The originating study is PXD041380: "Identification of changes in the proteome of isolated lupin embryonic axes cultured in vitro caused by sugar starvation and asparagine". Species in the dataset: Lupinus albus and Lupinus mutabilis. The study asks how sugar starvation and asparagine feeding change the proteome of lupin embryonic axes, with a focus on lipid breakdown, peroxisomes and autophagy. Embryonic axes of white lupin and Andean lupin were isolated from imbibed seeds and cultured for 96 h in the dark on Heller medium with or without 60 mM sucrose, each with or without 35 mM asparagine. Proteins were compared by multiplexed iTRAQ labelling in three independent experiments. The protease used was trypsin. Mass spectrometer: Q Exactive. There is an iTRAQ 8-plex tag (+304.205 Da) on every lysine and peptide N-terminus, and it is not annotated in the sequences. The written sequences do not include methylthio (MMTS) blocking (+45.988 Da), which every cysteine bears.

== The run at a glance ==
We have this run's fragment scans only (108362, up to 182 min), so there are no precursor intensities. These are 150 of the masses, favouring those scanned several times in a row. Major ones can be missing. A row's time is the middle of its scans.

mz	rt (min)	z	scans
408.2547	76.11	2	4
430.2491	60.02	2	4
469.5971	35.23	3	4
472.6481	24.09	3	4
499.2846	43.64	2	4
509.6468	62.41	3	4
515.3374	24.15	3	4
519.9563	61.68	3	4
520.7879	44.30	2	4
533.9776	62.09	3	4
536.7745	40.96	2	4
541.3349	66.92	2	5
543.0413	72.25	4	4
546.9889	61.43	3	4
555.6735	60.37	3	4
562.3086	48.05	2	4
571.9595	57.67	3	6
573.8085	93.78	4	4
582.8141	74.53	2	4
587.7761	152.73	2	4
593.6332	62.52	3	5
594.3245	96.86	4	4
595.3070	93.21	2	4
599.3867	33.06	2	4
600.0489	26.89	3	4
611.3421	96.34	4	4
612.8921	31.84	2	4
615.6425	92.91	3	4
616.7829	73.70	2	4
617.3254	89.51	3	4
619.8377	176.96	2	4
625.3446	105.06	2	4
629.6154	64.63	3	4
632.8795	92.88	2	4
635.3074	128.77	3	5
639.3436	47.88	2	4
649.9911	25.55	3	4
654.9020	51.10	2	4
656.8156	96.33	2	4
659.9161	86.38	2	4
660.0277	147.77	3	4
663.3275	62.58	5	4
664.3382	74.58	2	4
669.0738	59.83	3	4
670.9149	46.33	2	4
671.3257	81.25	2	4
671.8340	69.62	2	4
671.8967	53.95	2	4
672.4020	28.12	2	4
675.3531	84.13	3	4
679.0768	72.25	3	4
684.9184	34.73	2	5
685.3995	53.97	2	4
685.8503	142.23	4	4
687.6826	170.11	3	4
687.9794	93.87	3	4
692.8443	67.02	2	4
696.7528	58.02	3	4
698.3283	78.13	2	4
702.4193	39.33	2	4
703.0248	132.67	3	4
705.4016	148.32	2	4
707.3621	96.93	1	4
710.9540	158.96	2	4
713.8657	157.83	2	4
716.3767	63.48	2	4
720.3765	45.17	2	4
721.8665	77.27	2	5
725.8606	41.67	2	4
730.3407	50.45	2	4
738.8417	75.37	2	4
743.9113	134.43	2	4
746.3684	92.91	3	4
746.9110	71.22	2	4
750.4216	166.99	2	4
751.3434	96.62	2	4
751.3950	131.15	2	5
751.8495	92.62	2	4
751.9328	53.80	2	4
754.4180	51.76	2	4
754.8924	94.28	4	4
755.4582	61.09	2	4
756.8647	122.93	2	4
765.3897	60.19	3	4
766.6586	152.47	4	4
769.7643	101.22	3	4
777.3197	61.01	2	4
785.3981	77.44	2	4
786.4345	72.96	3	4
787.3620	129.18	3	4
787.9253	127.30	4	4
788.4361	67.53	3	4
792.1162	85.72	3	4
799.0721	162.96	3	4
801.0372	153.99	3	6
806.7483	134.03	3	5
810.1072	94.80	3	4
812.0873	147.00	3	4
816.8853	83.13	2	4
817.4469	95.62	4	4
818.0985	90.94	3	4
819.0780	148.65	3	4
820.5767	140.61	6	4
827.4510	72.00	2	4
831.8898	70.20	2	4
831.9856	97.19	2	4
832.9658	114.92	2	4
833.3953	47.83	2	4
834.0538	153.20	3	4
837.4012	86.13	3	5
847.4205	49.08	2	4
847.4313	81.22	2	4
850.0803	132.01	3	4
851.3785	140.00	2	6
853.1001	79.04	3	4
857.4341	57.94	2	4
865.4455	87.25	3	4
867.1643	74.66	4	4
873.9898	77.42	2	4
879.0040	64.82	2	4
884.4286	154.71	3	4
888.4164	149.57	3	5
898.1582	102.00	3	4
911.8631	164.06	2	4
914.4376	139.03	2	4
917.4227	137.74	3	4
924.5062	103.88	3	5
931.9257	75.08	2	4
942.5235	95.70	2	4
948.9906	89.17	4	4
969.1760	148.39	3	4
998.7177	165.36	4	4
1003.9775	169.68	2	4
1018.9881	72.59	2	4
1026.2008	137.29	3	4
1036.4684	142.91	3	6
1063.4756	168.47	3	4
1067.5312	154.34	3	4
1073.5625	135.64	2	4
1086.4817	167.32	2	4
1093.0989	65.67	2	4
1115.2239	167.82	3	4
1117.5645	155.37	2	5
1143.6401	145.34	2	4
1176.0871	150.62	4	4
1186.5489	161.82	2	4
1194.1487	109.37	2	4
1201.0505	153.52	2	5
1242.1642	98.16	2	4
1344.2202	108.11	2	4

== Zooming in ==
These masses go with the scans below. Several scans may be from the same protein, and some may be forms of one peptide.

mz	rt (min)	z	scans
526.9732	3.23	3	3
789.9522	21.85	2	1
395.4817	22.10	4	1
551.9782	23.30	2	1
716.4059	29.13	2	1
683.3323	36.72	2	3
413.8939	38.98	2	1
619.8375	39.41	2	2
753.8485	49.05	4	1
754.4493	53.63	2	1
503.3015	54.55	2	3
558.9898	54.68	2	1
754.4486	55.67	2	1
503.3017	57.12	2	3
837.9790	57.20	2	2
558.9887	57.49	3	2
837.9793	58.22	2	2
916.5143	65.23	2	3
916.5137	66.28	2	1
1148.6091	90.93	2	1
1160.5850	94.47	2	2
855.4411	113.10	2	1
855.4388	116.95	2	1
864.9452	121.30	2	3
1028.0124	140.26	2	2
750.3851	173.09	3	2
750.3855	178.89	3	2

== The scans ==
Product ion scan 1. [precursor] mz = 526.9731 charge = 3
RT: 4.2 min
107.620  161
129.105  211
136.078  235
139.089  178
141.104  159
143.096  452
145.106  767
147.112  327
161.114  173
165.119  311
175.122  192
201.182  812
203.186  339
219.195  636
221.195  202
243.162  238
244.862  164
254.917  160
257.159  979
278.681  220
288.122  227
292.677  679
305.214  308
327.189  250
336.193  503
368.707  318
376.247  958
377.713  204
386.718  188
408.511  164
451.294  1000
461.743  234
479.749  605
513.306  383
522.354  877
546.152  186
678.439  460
Peak annotations: b2 2+ = 257.16, internal-TEG = 288.12, b3 2+ = 292.68, intact tag = 305.21, b4-H2O 2+ = 327.19, b4 2+ = 336.19, b1 = 376.25, b5-H2O 2+ = 377.71, b5 2+ = 386.72, b7 2+ = 479.75, b2 = 513.31, y2 = 522.35, y4 = 678.44
Interpretation: AHASTEGVAK (prob. 99%)
From: Phosphoglycerate kinase (Lalb_Chr25g0284521, A0A6A4NC57, Lupinus albus)

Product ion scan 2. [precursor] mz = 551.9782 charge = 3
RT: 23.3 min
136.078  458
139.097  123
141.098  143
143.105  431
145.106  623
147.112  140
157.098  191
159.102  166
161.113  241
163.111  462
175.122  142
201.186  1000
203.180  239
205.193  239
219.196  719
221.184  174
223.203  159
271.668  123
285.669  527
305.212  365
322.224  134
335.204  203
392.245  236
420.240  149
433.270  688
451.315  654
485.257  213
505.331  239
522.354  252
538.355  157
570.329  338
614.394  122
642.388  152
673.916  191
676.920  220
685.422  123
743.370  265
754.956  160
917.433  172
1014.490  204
Peak annotations: imm(Y) = 136.08, b2 2+ = 285.67, intact tag = 305.21, b3 2+ = 335.20, b1 = 433.27, y1 = 451.32, b6 2+ = 485.26, y2-NH3 = 505.33, y2 = 522.35, b2 = 570.33, y3 = 685.42
Interpretation: QHVANDYAK (prob. 99%)
From: a variant or close relative of Alpha-mannosidase (Lalb_Chr24g0403181, A0A6A4N9A2, Lupinus albus)

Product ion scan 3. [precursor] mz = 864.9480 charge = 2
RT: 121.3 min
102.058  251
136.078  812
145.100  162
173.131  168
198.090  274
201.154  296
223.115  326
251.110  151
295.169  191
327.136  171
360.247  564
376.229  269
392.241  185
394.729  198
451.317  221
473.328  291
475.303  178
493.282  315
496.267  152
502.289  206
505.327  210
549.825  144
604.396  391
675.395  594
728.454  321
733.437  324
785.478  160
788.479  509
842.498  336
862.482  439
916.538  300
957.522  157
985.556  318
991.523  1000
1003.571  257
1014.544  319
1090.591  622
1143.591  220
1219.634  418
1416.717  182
Peak annotations: y2 = 295.17, b1 = 392.24, b2 = 505.33, b3 = 604.40, b4 = 733.44, b5 = 862.48, b6 = 991.52, b7 = 1090.59, b8 = 1219.63, b10-H2O = 1416.72
Interpretation: SLVEEEVEQSYL (prob. 99%)
From: Alpha-mannosidase (Lalb_Chr24g0403181, A0A6A4N9A2, Lupinus albus)

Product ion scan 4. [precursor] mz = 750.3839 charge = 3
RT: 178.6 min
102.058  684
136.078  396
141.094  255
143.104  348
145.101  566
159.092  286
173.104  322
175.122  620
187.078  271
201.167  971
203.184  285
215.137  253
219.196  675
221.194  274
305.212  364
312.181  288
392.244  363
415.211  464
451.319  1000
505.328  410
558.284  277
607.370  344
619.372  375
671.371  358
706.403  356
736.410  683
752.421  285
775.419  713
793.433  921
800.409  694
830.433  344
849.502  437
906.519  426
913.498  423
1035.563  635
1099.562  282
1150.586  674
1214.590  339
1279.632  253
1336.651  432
Peak annotations: y1 = 175.12, intact tag = 305.21, y2 = 312.18, b1 = 392.24, b2 = 505.33, y4 = 558.28, y5-CH4SO = 607.37, b4 = 619.37, y5 = 671.37, b5 = 706.40, y6-CH4SO = 736.41, b6-H2O = 775.42, b6 = 793.43, y6 = 800.41, b7 = 906.52, y7 = 913.50, b8 = 1035.56, y9 = 1099.56, b9 = 1150.59, y10 = 1214.59, y11-CH4SO = 1279.63, b11 = 1336.65
Interpretation: SIGGSSLEDGEIELM(+15.99)VHR (prob. 99%)
From: Alpha-mannosidase (Lalb_Chr24g0403181, A0A6A4N9A2, Lupinus albus)

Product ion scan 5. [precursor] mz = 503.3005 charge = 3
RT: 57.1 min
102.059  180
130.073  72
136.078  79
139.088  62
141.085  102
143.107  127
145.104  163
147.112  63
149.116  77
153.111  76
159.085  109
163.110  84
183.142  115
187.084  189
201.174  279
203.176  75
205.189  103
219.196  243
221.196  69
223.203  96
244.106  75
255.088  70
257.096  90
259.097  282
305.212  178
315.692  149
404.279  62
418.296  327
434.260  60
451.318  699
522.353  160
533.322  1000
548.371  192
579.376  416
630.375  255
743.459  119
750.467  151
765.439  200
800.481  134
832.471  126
Peak annotations: intact tag = 305.21, b1 = 418.30, y1 = 451.32, y2 = 522.35, b2 = 533.32, y3 = 579.38, b3 = 630.38, b4 = 743.46, y5 = 765.44, b5 = 800.48
Interpretation: LDPLGEGAK (prob. 95%)
From: Alpha-mannosidase (Lalb_Chr24g0403181, A0A6A4N9A2, Lupinus albus)

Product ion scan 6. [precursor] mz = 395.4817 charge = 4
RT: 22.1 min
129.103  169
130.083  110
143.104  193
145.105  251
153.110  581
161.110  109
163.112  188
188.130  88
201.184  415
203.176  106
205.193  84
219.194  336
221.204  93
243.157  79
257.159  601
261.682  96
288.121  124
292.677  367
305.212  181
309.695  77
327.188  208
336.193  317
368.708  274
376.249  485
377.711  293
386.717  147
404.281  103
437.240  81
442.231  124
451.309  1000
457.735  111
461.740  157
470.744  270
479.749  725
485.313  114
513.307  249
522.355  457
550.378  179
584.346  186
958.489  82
Same neutral mass as scan 1, at another charge, but 18 min later. Shared peaks include scan 1's b1, b2, b2 2+, b3 2+, b4 2+, b5 2+, b7 2+ and y2.
Peak annotations: b2 2+ = 257.16, y2 2+ = 261.68, internal-TEG = 288.12, b3 2+ = 292.68, intact tag = 305.21, b4-H2O 2+ = 327.19, b4 2+ = 336.19, b1 = 376.25, b5-H2O 2+ = 377.71, b5 2+ = 386.72, b6-H2O 2+ = 442.23, b7-H2O 2+ = 470.74, b7 2+ = 479.75, a2 = 485.31, b2 = 513.31, y2 = 522.36, b3 = 584.35, b7 = 958.49
Interpretation: AHASTEGVAK (prob. 99%)
From: Phosphoglycerate kinase (Lalb_Chr25g0284521, A0A6A4NC57, Lupinus albus)

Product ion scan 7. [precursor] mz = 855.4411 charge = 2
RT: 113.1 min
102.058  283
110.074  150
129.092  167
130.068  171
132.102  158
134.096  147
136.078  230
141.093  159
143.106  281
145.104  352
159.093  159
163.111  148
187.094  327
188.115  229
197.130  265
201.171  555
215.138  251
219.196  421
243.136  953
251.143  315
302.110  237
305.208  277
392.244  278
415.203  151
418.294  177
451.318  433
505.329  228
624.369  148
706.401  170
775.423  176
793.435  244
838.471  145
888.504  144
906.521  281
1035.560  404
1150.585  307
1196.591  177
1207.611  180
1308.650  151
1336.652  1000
Against scan 4, this peptide measures about 539.26 Da lighter. Recurring here: that scan's b1, b2, b5, b6, b7, b8, b9 and b11.
Peak annotations: y1 = 132.10, y2-H2O = 243.14, b1 = 392.24, b2 = 505.33, b5 = 706.40, b6-H2O = 775.42, b6 = 793.44, b7-H2O = 888.50, b7 = 906.52, b8 = 1035.56, b9 = 1150.59, b10 = 1207.61, a11 = 1308.65, b11 = 1336.65
Interpretation: SIGGSSLEDGEIEL (prob. 99%)
From: Alpha-mannosidase (Lalb_Chr24g0403181, A0A6A4N9A2, Lupinus albus)

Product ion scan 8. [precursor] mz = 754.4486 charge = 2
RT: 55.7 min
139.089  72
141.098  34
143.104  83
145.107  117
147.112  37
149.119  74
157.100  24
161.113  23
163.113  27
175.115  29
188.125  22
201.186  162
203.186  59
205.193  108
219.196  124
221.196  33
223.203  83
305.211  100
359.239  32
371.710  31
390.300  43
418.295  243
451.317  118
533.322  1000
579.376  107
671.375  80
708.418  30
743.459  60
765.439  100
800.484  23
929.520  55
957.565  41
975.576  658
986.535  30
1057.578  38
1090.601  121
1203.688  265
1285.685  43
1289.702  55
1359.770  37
The same neutral mass as scan 5, at another charge. Recurring here: scan 5's b1, b2, b4, b5, y1, y3 and y5.
Peak annotations: intact tag = 305.21, a1 = 390.30, b1 = 418.30, y1 = 451.32, b2 = 533.32, y3 = 579.38, y4 = 708.42, b4 = 743.46, y5 = 765.44, b5 = 800.48, b6 = 929.52, y7-H2O = 957.57, y7 = 975.58, b7 = 986.54, b8 = 1057.58, y8 = 1090.60
Interpretation: LDPLGEGAK (prob. 95%)
From: Alpha-mannosidase (Lalb_Chr24g0403181, A0A6A4N9A2, Lupinus albus)

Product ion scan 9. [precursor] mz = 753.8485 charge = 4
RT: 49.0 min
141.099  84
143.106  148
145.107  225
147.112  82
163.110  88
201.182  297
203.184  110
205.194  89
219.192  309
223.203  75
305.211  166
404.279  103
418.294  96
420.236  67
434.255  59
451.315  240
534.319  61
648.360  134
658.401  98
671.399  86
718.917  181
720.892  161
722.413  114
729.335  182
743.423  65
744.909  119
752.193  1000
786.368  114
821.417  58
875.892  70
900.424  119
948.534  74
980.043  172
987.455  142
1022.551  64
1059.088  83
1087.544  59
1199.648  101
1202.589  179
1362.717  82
Peak annotations: intact tag = 305.21, b2 = 534.32, b3 = 648.36, b12 2+ = 786.37, y16 2+ = 875.89, y8 = 900.42, y9 = 987.46
Interpretation: TQNPSEEATHGDVMSHSFGEGYATR (prob. 90%)
From: Late embryogenesis abundant protein (LLUT_LOCUS12560, A0AAV1WQ83, Lupinus luteus)

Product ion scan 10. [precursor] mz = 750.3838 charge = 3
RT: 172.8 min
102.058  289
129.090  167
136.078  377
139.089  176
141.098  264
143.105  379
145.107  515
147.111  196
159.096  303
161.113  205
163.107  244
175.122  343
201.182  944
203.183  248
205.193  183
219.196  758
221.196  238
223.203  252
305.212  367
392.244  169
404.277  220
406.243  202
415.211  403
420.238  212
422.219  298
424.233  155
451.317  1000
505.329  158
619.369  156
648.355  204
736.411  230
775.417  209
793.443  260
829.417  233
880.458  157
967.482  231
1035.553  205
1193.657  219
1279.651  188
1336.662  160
Same precursor as scan 4, but 6 min earlier. The peaks in common include scan 4's b1, b2, b4, b6, b8, b11 and y1.
Peak annotations: y1 = 175.12, intact tag = 305.21, b1 = 392.24, b2 = 505.33, b4 = 619.37, y6-CH4SO = 736.41, b6-H2O = 775.42, b6 = 793.44, b8 = 1035.55, b11 = 1336.66
Interpretation: SIGGSSLEDGEIELM(+15.99)VHR (prob. 90%)
From: Alpha-mannosidase (Lalb_Chr24g0403181, A0A6A4N9A2, Lupinus albus)

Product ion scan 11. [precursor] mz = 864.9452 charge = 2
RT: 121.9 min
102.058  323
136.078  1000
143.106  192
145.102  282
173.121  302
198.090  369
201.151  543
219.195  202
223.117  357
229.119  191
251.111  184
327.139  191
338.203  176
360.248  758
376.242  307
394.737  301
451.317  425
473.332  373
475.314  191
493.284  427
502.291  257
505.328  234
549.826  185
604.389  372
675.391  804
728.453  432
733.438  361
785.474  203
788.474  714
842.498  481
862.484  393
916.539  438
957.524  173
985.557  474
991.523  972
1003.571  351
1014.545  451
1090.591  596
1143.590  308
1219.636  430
The same precursor as scan 3. The peaks in common include that scan's b2, b4, b5, b6, b7 and b8.
Peak annotations: b2 = 505.33, b4 = 733.44, b5 = 862.48, b6 = 991.52, b7 = 1090.59, b8 = 1219.64
Interpretation: SLVEEEVEQSYL (prob. 99%)
From: Alpha-mannosidase (Lalb_Chr24g0403181, A0A6A4N9A2, Lupinus albus)

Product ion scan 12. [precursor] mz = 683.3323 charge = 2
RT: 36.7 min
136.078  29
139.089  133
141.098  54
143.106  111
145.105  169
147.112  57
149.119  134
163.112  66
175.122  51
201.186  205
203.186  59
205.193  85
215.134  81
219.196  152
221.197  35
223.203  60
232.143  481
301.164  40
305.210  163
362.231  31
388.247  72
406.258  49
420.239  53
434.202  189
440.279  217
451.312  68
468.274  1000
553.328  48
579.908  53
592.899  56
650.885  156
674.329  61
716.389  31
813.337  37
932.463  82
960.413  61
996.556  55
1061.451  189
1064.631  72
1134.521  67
Peak annotations: imm(Y) = 136.08, y1 = 175.12, y2 = 232.14, intact tag = 305.21, b1 = 406.26, y4 = 434.20, b2 = 553.33, precursor-H2O 2+ = 674.33, b3 = 716.39, y7 = 813.34, b5 = 932.46, y8 = 960.41, b7 = 1134.52
Interpretation: TFYTDSN(+0.98)GR (prob. 99%)
From: Alpha-mannosidase (Lalb_Chr24g0403181, A0A6A4N9A2, Lupinus albus)

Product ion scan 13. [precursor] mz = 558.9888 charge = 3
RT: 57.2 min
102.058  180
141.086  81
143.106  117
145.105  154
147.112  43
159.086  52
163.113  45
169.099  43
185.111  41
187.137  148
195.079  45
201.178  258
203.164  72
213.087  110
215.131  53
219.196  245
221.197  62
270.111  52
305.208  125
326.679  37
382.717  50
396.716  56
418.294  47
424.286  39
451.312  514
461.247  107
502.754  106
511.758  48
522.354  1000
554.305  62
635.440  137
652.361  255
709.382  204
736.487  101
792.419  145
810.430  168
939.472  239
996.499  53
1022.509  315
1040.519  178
Peak annotations: a1 = 424.29, y2 = 522.35, y3 = 635.44, b3 = 652.36, b4 = 709.38, y4 = 736.49, b5-H2O = 792.42, b5 = 810.43, b6 = 939.47, b7-H2O = 1022.51, b7 = 1040.52
Interpretation: FAEGTETIAK (prob. 99%)
From: Phosphoglycerate kinase (Lalb_Chr25g0284521, A0A6A4NC57, Lupinus albus)

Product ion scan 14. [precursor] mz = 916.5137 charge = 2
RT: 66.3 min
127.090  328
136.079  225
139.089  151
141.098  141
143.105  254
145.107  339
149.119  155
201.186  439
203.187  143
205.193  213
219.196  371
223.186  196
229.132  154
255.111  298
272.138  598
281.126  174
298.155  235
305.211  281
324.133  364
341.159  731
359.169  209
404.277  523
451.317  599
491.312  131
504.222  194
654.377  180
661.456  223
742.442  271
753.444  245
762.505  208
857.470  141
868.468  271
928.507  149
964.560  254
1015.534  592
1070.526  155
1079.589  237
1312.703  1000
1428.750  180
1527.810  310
Peak annotations: intact tag = 305.21, b1 = 404.28, y1 = 451.32, b2 = 491.31, b3 = 654.38, y3 = 661.46, b4 = 753.44, y4 = 762.51, b5 = 868.47, y6 = 964.56, b7 = 1070.53, y7 = 1079.59, y10 = 1428.75
Interpretation: VSYVN(+0.98)SDTPLK (prob. 99%)
From: Putative L-ascorbate oxidase (Lalb_Chr05g0226881, A0A6A5MGS2, Lupinus albus)

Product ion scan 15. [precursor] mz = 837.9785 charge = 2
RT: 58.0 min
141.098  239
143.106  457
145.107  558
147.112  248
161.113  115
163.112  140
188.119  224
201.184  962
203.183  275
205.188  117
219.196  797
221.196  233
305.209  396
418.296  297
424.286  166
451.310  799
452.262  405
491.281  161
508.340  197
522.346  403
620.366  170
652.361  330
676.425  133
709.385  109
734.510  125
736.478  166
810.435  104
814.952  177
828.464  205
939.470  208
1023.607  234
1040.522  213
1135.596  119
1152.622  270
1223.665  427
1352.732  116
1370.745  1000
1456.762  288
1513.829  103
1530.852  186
Same neutral mass as scan 13, at another charge. Recurring here: that scan's b3, b4, b5, b6, b7, y2 and y4.
Peak annotations: a1 = 424.29, y1 = 451.31, y2 = 522.35, b3 = 652.36, b4 = 709.39, y4 = 736.48, b5 = 810.44, b6 = 939.47, y7 = 1023.61, b7 = 1040.52, b8-H2O = 1135.60, y8 = 1152.62, y9 = 1223.67
Interpretation: FAEGTETIAK (prob. 99%)
From: Phosphoglycerate kinase (Lalb_Chr25g0284521, A0A6A4NC57, Lupinus albus)

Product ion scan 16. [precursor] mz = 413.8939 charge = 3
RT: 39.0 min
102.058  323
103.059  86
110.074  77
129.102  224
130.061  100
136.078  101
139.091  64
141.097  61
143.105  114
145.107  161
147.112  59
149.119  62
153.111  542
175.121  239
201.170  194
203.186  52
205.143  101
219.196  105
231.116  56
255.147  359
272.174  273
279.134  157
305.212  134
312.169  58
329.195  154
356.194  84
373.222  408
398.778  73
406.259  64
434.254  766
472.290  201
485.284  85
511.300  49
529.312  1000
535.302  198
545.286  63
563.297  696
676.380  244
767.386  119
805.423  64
Peak annotations: y1 = 175.12, y2-NH3 = 255.15, y2 = 272.17, intact tag = 305.21, y3-NH3 = 356.19, y3 = 373.22, a1 = 406.26, b1 = 434.25, y4 = 472.29, y5-H2O = 511.30, y5 = 529.31, a2 = 535.30, b2-H2O = 545.29, b2 = 563.30, y6 = 676.38, b4 = 767.39, y7 = 805.42
Interpretation: EEFGVTPR selected as M+1 (prob. 99%)
From: Alpha-mannosidase (Lalb_Chr24g0403181, A0A6A4N9A2, Lupinus albus)

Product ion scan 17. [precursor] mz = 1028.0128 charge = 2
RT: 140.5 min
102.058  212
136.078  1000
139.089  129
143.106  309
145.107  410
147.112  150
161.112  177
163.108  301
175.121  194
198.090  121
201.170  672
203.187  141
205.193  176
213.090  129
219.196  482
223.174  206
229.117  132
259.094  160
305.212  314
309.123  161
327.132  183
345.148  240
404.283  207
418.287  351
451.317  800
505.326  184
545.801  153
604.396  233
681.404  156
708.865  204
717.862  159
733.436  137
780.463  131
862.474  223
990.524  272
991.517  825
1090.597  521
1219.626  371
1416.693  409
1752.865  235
Compared with scan 3, the neutral mass is about 326.13 Da heavier. Shared peaks include scan 3's b2, b3, b4, b5, b6, b7 and b8.
Peak annotations: imm(Y) = 136.08, intact tag = 305.21, y2-H2O = 327.13, y2 = 345.15, b2 = 505.33, b3 = 604.40, b4 = 733.44, b5 = 862.47, b6 = 991.52, b7 = 1090.60, b8 = 1219.63, b10-H2O = 1416.69
Interpretation: SLVEEEVEQSYLYY (prob. 99%)
From: Alpha-mannosidase (Lalb_Chr24g0403181, A0A6A4N9A2, Lupinus albus)

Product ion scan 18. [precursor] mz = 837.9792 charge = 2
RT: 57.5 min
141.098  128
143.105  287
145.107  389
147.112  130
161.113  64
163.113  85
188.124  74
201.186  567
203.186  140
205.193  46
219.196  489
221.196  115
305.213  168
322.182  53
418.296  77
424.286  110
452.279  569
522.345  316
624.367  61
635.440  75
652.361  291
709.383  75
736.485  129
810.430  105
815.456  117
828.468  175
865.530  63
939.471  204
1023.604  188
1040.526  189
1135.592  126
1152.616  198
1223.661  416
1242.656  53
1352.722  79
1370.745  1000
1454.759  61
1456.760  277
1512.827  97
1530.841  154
The same neutral mass as scan 13, in a different charge state and at about the same time. The peaks in common include that scan's b3, b4, b5, b6, b7, y3 and y4.
Peak annotations: intact tag = 305.21, a1 = 424.29, b1 = 452.28, a3 = 624.37, y3 = 635.44, b3 = 652.36, b4 = 709.38, y4 = 736.49, b5 = 810.43, y5 = 865.53, b6 = 939.47, y7 = 1023.60, b7 = 1040.53, b8-H2O = 1135.59, y9 = 1223.66
Interpretation: FAEGTETIAK (prob. 99%)
From: Phosphoglycerate kinase (Lalb_Chr25g0284521, A0A6A4NC57, Lupinus albus)

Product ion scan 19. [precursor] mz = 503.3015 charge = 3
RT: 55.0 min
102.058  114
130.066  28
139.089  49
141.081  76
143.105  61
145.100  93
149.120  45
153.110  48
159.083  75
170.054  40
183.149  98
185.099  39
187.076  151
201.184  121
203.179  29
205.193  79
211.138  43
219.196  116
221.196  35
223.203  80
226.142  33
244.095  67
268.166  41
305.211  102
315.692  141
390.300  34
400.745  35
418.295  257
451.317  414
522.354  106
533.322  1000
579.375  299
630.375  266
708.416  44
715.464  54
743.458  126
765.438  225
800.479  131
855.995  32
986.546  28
The same neutral mass as scan 8, in a different charge state. Recurring here: scan 8's b2, b4, b5, b7, y1, y3, y4 and y5.
Peak annotations: internal-PLG = 268.17, intact tag = 305.21, a1 = 390.30, b1 = 418.30, y1 = 451.32, y2 = 522.35, b2 = 533.32, y3 = 579.38, b3 = 630.38, y4 = 708.42, a4 = 715.46, b4 = 743.46, y5 = 765.44, b5 = 800.48, b7 = 986.55
Interpretation: LDPLGEGAK (prob. 95%)
From: Alpha-mannosidase (Lalb_Chr24g0403181, A0A6A4N9A2, Lupinus albus)

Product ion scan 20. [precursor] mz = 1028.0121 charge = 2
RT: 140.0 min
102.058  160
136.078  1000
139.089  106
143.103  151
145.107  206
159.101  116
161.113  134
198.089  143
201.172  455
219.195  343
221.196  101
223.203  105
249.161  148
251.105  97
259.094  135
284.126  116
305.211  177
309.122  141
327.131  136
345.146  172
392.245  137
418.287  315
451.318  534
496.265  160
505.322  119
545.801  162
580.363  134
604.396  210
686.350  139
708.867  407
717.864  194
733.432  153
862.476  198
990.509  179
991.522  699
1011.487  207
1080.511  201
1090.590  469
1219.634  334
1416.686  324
The same precursor as scan 17. Recurring here: scan 17's b2, b3, b4, b5, b6, b7, b8 and y2.
Peak annotations: imm(Y) = 136.08, intact tag = 305.21, y2-H2O = 327.13, y2 = 345.15, b1 = 392.25, b2 = 505.32, b3 = 604.40, b4 = 733.43, b5 = 862.48, b6 = 991.52, b7 = 1090.59, b8 = 1219.63
Interpretation: SLVEEEVEQSYLYY (prob. 99%)
From: Alpha-mannosidase (Lalb_Chr24g0403181, A0A6A4N9A2, Lupinus albus)

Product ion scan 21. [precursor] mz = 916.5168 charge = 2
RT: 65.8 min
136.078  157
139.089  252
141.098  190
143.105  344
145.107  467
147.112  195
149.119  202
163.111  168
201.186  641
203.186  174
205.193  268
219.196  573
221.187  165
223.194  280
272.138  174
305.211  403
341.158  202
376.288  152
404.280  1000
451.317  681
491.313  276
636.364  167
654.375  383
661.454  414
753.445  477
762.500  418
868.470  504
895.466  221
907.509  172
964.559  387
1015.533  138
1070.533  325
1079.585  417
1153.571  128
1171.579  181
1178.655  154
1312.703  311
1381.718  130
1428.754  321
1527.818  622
Same precursor as scan 14. Shared peaks include scan 14's b5, b7, y1, y3, y4, y6, y7 and y10.
Peak annotations: imm(Y) = 136.08, intact tag = 305.21, a1 = 376.29, b1 = 404.28, y1 = 451.32, b2 = 491.31, b3-H2O = 636.36, b3 = 654.38, y3 = 661.45, b4 = 753.45, y4 = 762.50, b5 = 868.47, precursor-H2O 2+ = 907.51, y6 = 964.56, b7 = 1070.53, y7 = 1079.59, b8-H2O = 1153.57, b8 = 1171.58, y8 = 1178.66, b10 = 1381.72, y10 = 1428.75
Interpretation: VSYVN(+0.98)SDTPLK (prob. 99%)
From: Putative L-ascorbate oxidase (Lalb_Chr05g0226881, A0A6A5MGS2, Lupinus albus)

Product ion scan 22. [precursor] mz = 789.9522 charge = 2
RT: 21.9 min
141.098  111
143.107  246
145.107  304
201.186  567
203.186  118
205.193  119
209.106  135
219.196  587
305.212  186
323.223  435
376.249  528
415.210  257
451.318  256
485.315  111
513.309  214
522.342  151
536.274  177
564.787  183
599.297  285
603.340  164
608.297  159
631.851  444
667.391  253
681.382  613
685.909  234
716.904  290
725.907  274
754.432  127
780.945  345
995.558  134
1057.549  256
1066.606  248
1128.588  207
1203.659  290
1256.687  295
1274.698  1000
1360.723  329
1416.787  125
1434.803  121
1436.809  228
Peak annotations: intact tag = 305.21, b1 = 376.25, y1 = 451.32, a2 = 485.32, b2 = 513.31, precursor-H2O 2+ = 780.95, y7 = 995.56, b8 = 1057.55, y8 = 1066.61, b9 = 1128.59, y9 = 1203.66
Interpretation: AHASTEGVAK (prob. 90%)
From: Phosphoglycerate kinase (Lalb_Chr25g0284521, A0A6A4NC57, Lupinus albus)

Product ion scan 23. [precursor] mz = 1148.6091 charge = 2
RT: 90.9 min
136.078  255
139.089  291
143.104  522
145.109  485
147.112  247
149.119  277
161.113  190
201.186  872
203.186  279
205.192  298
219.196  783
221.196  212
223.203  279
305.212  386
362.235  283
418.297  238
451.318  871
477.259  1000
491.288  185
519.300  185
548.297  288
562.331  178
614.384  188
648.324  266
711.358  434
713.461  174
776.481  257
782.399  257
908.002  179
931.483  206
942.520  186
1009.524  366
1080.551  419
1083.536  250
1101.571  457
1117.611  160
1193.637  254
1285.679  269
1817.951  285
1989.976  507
Peak annotations: -
Interpretation: unassigned

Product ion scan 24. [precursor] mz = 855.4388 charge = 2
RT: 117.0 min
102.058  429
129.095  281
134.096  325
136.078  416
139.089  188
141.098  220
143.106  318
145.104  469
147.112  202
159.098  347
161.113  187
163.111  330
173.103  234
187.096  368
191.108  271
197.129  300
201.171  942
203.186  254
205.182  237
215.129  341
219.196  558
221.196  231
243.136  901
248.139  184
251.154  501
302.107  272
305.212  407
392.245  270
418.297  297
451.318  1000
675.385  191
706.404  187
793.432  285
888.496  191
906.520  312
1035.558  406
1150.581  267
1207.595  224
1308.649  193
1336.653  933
Same precursor as scan 7, but 4 min later. The peaks in common include that scan's b1, b5, b6, b7, b8, b9, b10 and b11.
Peak annotations: y2-H2O = 243.14, intact tag = 305.21, b1 = 392.25, b5 = 706.40, b6 = 793.43, b7-H2O = 888.50, b7 = 906.52, b8 = 1035.56, b9 = 1150.58, b10 = 1207.60, a11 = 1308.65, b11 = 1336.65
Interpretation: SIGGSSLEDGEIEL (prob. 99%)
From: Alpha-mannosidase (Lalb_Chr24g0403181, A0A6A4N9A2, Lupinus albus)

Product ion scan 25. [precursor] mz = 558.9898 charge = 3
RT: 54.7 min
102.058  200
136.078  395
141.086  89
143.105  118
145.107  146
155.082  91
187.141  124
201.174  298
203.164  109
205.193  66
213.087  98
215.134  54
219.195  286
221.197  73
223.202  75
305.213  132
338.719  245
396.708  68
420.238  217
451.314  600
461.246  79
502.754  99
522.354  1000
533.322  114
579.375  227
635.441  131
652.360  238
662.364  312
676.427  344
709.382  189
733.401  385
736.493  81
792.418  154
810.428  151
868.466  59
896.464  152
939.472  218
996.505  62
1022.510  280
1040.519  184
Same precursor as scan 13, but 3 min earlier. Recurring here: that scan's b3, b4, b5, b6, b7, y2, y3 and y4.
Peak annotations: intact tag = 305.21, y1 = 451.31, y2 = 522.35, y3 = 635.44, b3 = 652.36, b4 = 709.38, y4 = 736.49, b5-H2O = 792.42, b5 = 810.43, b6 = 939.47, b7-H2O = 1022.51, b7 = 1040.52
Interpretation: FAEGTETIAK (prob. 99%)
From: Phosphoglycerate kinase (Lalb_Chr25g0284521, A0A6A4NC57, Lupinus albus)

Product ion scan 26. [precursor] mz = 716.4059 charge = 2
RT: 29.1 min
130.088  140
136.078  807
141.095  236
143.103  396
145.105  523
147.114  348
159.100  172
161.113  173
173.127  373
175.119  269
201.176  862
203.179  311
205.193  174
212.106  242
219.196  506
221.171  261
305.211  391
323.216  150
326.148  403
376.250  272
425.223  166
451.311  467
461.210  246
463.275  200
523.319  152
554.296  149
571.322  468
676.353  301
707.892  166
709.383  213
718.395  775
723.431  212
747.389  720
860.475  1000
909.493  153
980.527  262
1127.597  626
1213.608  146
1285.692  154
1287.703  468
Peak annotations: intact tag = 305.21, y1 = 451.31, b2 = 523.32, precursor-NH3 2+ = 707.89, b4 = 709.38, y4 = 723.43, y6 = 909.49, y7 = 980.53
Interpretation: FAADANSK (prob. 90%)
From: Phosphoglycerate kinase (Lalb_Chr25g0284521, A0A6A4NC57, Lupinus albus)

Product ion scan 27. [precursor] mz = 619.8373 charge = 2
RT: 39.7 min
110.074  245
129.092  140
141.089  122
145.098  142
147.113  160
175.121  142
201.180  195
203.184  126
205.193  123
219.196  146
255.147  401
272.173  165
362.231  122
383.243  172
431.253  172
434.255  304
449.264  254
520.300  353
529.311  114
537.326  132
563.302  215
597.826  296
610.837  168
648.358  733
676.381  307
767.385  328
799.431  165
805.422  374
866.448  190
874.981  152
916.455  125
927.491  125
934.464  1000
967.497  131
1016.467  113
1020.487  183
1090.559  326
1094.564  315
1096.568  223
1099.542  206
Peak annotations: y1 = 175.12, y2-NH3 = 255.15, y2 = 272.17, b1 = 434.26, y5 = 529.31, b2 = 563.30, precursor-H2O 2+ = 610.84, y6 = 676.38, b4 = 767.39, y7 = 805.42, b5 = 866.45, b6 = 967.50
Interpretation: EEFGVTPR (prob. 99%)
From: Alpha-mannosidase (Lalb_Chr24g0403181, A0A6A4N9A2, Lupinus albus)

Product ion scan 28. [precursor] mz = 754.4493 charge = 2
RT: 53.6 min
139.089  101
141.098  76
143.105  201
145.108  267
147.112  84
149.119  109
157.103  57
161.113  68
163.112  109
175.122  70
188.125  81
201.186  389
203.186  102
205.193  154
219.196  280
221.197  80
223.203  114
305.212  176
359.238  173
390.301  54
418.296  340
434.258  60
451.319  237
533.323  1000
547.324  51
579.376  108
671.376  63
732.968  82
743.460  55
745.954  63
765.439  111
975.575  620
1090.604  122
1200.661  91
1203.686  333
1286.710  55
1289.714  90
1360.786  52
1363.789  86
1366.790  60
The same neutral mass as scan 19, in a different charge state. Shared peaks include scan 19's b1, b2, b4, y1, y3 and y5.
Peak annotations: intact tag = 305.21, a1 = 390.30, b1 = 418.30, y1 = 451.32, b2 = 533.32, y3 = 579.38, b4 = 743.46, y5 = 765.44, y7 = 975.58, y8 = 1090.60
Interpretation: LDPLGEGAK (prob. 95%)
From: Alpha-mannosidase (Lalb_Chr24g0403181, A0A6A4N9A2, Lupinus albus)

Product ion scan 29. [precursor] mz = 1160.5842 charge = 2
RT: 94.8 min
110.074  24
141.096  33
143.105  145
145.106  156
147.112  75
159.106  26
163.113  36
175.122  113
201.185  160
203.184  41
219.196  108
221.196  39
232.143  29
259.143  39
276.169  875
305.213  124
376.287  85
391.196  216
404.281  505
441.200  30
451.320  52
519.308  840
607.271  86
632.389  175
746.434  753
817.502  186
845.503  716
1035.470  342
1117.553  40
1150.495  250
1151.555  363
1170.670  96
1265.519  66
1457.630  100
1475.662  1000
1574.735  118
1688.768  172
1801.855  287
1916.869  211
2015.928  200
Peak annotations: y1 = 175.12, y2-NH3 = 259.14, y2 = 276.17, intact tag = 305.21, a1 = 376.29, y3 = 391.20, b1 = 404.28, internal-PLDD = 441.20, b2 = 519.31, y5 = 607.27, b3 = 632.39, b4 = 746.43, b5 = 845.50, y9 = 1035.47, y10 = 1150.50, b8 = 1170.67, y11 = 1265.52, y13-H2O = 1457.63, y13 = 1475.66, y14 = 1574.74, y15 = 1688.77, y16 = 1801.86, y17 = 1916.87
Interpretation: VDLNVPLDDNSNITDDTR (prob. 99%)
From: Phosphoglycerate kinase (Lalb_Chr25g0284521, A0A6A4NC57, Lupinus albus)

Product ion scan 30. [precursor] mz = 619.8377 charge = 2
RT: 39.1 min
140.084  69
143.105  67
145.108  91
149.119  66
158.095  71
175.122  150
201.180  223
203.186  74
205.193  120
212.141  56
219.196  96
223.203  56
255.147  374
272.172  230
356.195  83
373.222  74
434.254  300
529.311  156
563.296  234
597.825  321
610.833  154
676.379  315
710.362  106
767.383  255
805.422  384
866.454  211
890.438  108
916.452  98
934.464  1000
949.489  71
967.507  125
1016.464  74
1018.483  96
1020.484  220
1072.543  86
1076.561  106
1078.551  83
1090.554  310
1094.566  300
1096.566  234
The same precursor as scan 27. Shared peaks include scan 27's b4, b5, b6, y1, y2, y5, y6 and y7.
Peak annotations: y1-NH3 = 158.10, y1 = 175.12, y2-NH3 = 255.15, y2 = 272.17, y3-NH3 = 356.20, y3 = 373.22, b1 = 434.25, y5 = 529.31, b2 = 563.30, precursor-H2O 2+ = 610.83, y6 = 676.38, b3 = 710.36, b4 = 767.38, y7 = 805.42, b5 = 866.45, b6-H2O = 949.49, b6 = 967.51
Interpretation: EEFGVTPR (prob. 99%)
From: Alpha-mannosidase (Lalb_Chr24g0403181, A0A6A4N9A2, Lupinus albus)

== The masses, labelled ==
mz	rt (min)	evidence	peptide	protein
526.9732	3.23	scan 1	AHASTEGVAK	Phosphoglycerate kinase (A0A6A4NC57)
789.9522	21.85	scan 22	AHASTEGVAK	Phosphoglycerate kinase (A0A6A4NC57)
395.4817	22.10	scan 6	AHASTEGVAK	Phosphoglycerate kinase (A0A6A4NC57)
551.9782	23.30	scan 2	QHVANDYAK	a variant or close relative of Alpha-mannosidase (A0A6A4N9A2)
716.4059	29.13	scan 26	FAADANSK	Phosphoglycerate kinase (A0A6A4NC57)
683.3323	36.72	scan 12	TFYTDSN(+0.98)GR	Alpha-mannosidase (A0A6A4N9A2)
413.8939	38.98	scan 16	EEFGVTPR selected as M+1	Alpha-mannosidase (A0A6A4N9A2)
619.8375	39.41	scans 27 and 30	EEFGVTPR	Alpha-mannosidase (A0A6A4N9A2)
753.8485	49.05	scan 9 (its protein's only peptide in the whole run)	TQNPSEEATHGDVMSHSFGEGYATR	Late embryogenesis abundant protein (A0AAV1WQ83) (rests on one peptide)
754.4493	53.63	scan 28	LDPLGEGAK	Alpha-mannosidase (A0A6A4N9A2)
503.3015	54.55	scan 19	LDPLGEGAK	Alpha-mannosidase (A0A6A4N9A2)
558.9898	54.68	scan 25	FAEGTETIAK	Phosphoglycerate kinase (A0A6A4NC57)
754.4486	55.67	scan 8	LDPLGEGAK	Alpha-mannosidase (A0A6A4N9A2)
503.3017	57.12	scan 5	LDPLGEGAK	Alpha-mannosidase (A0A6A4N9A2)
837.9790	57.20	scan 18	FAEGTETIAK	Phosphoglycerate kinase (A0A6A4NC57)
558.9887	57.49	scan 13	FAEGTETIAK	Phosphoglycerate kinase (A0A6A4NC57)
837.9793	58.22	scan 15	FAEGTETIAK	Phosphoglycerate kinase (A0A6A4NC57)
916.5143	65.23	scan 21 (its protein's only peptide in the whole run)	VSYVN(+0.98)SDTPLK	Putative L-ascorbate oxidase (A0A6A5MGS2) (rests on one peptide)
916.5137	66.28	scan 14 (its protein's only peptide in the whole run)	VSYVN(+0.98)SDTPLK	Putative L-ascorbate oxidase (A0A6A5MGS2) (rests on one peptide)
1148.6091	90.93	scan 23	unassigned	-
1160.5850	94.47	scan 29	VDLNVPLDDNSNITDDTR	Phosphoglycerate kinase (A0A6A4NC57)
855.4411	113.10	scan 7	SIGGSSLEDGEIEL	Alpha-mannosidase (A0A6A4N9A2)
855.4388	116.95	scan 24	SIGGSSLEDGEIEL	Alpha-mannosidase (A0A6A4N9A2)
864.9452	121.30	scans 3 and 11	SLVEEEVEQSYL	Alpha-mannosidase (A0A6A4N9A2)
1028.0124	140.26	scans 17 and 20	SLVEEEVEQSYLYY	Alpha-mannosidase (A0A6A4N9A2)
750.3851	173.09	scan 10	SIGGSSLEDGEIELM(+15.99)VHR	Alpha-mannosidase (A0A6A4N9A2)
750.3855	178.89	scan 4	SIGGSSLEDGEIELM(+15.99)VHR	Alpha-mannosidase (A0A6A4N9A2)

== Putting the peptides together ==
- Scans 1, 6, 13, 15, 18, 22, 25, 26 and 29: 4 peptides of Phosphoglycerate kinase (Lalb_Chr25g0284521, A0A6A4NC57, Lupinus albus). These scans cover residues 24-41, 156-165, 277-284 and 332-341 of its 401 residues.
- Scans 2, 3, 4, 5, 7, 8, 10, 11, 12, 16, 17, 19, 20, 24, 27, 28 and 30: 8 peptides of Alpha-mannosidase (Lalb_Chr24g0403181, A0A6A4N9A2, Lupinus albus) or of its close relatives.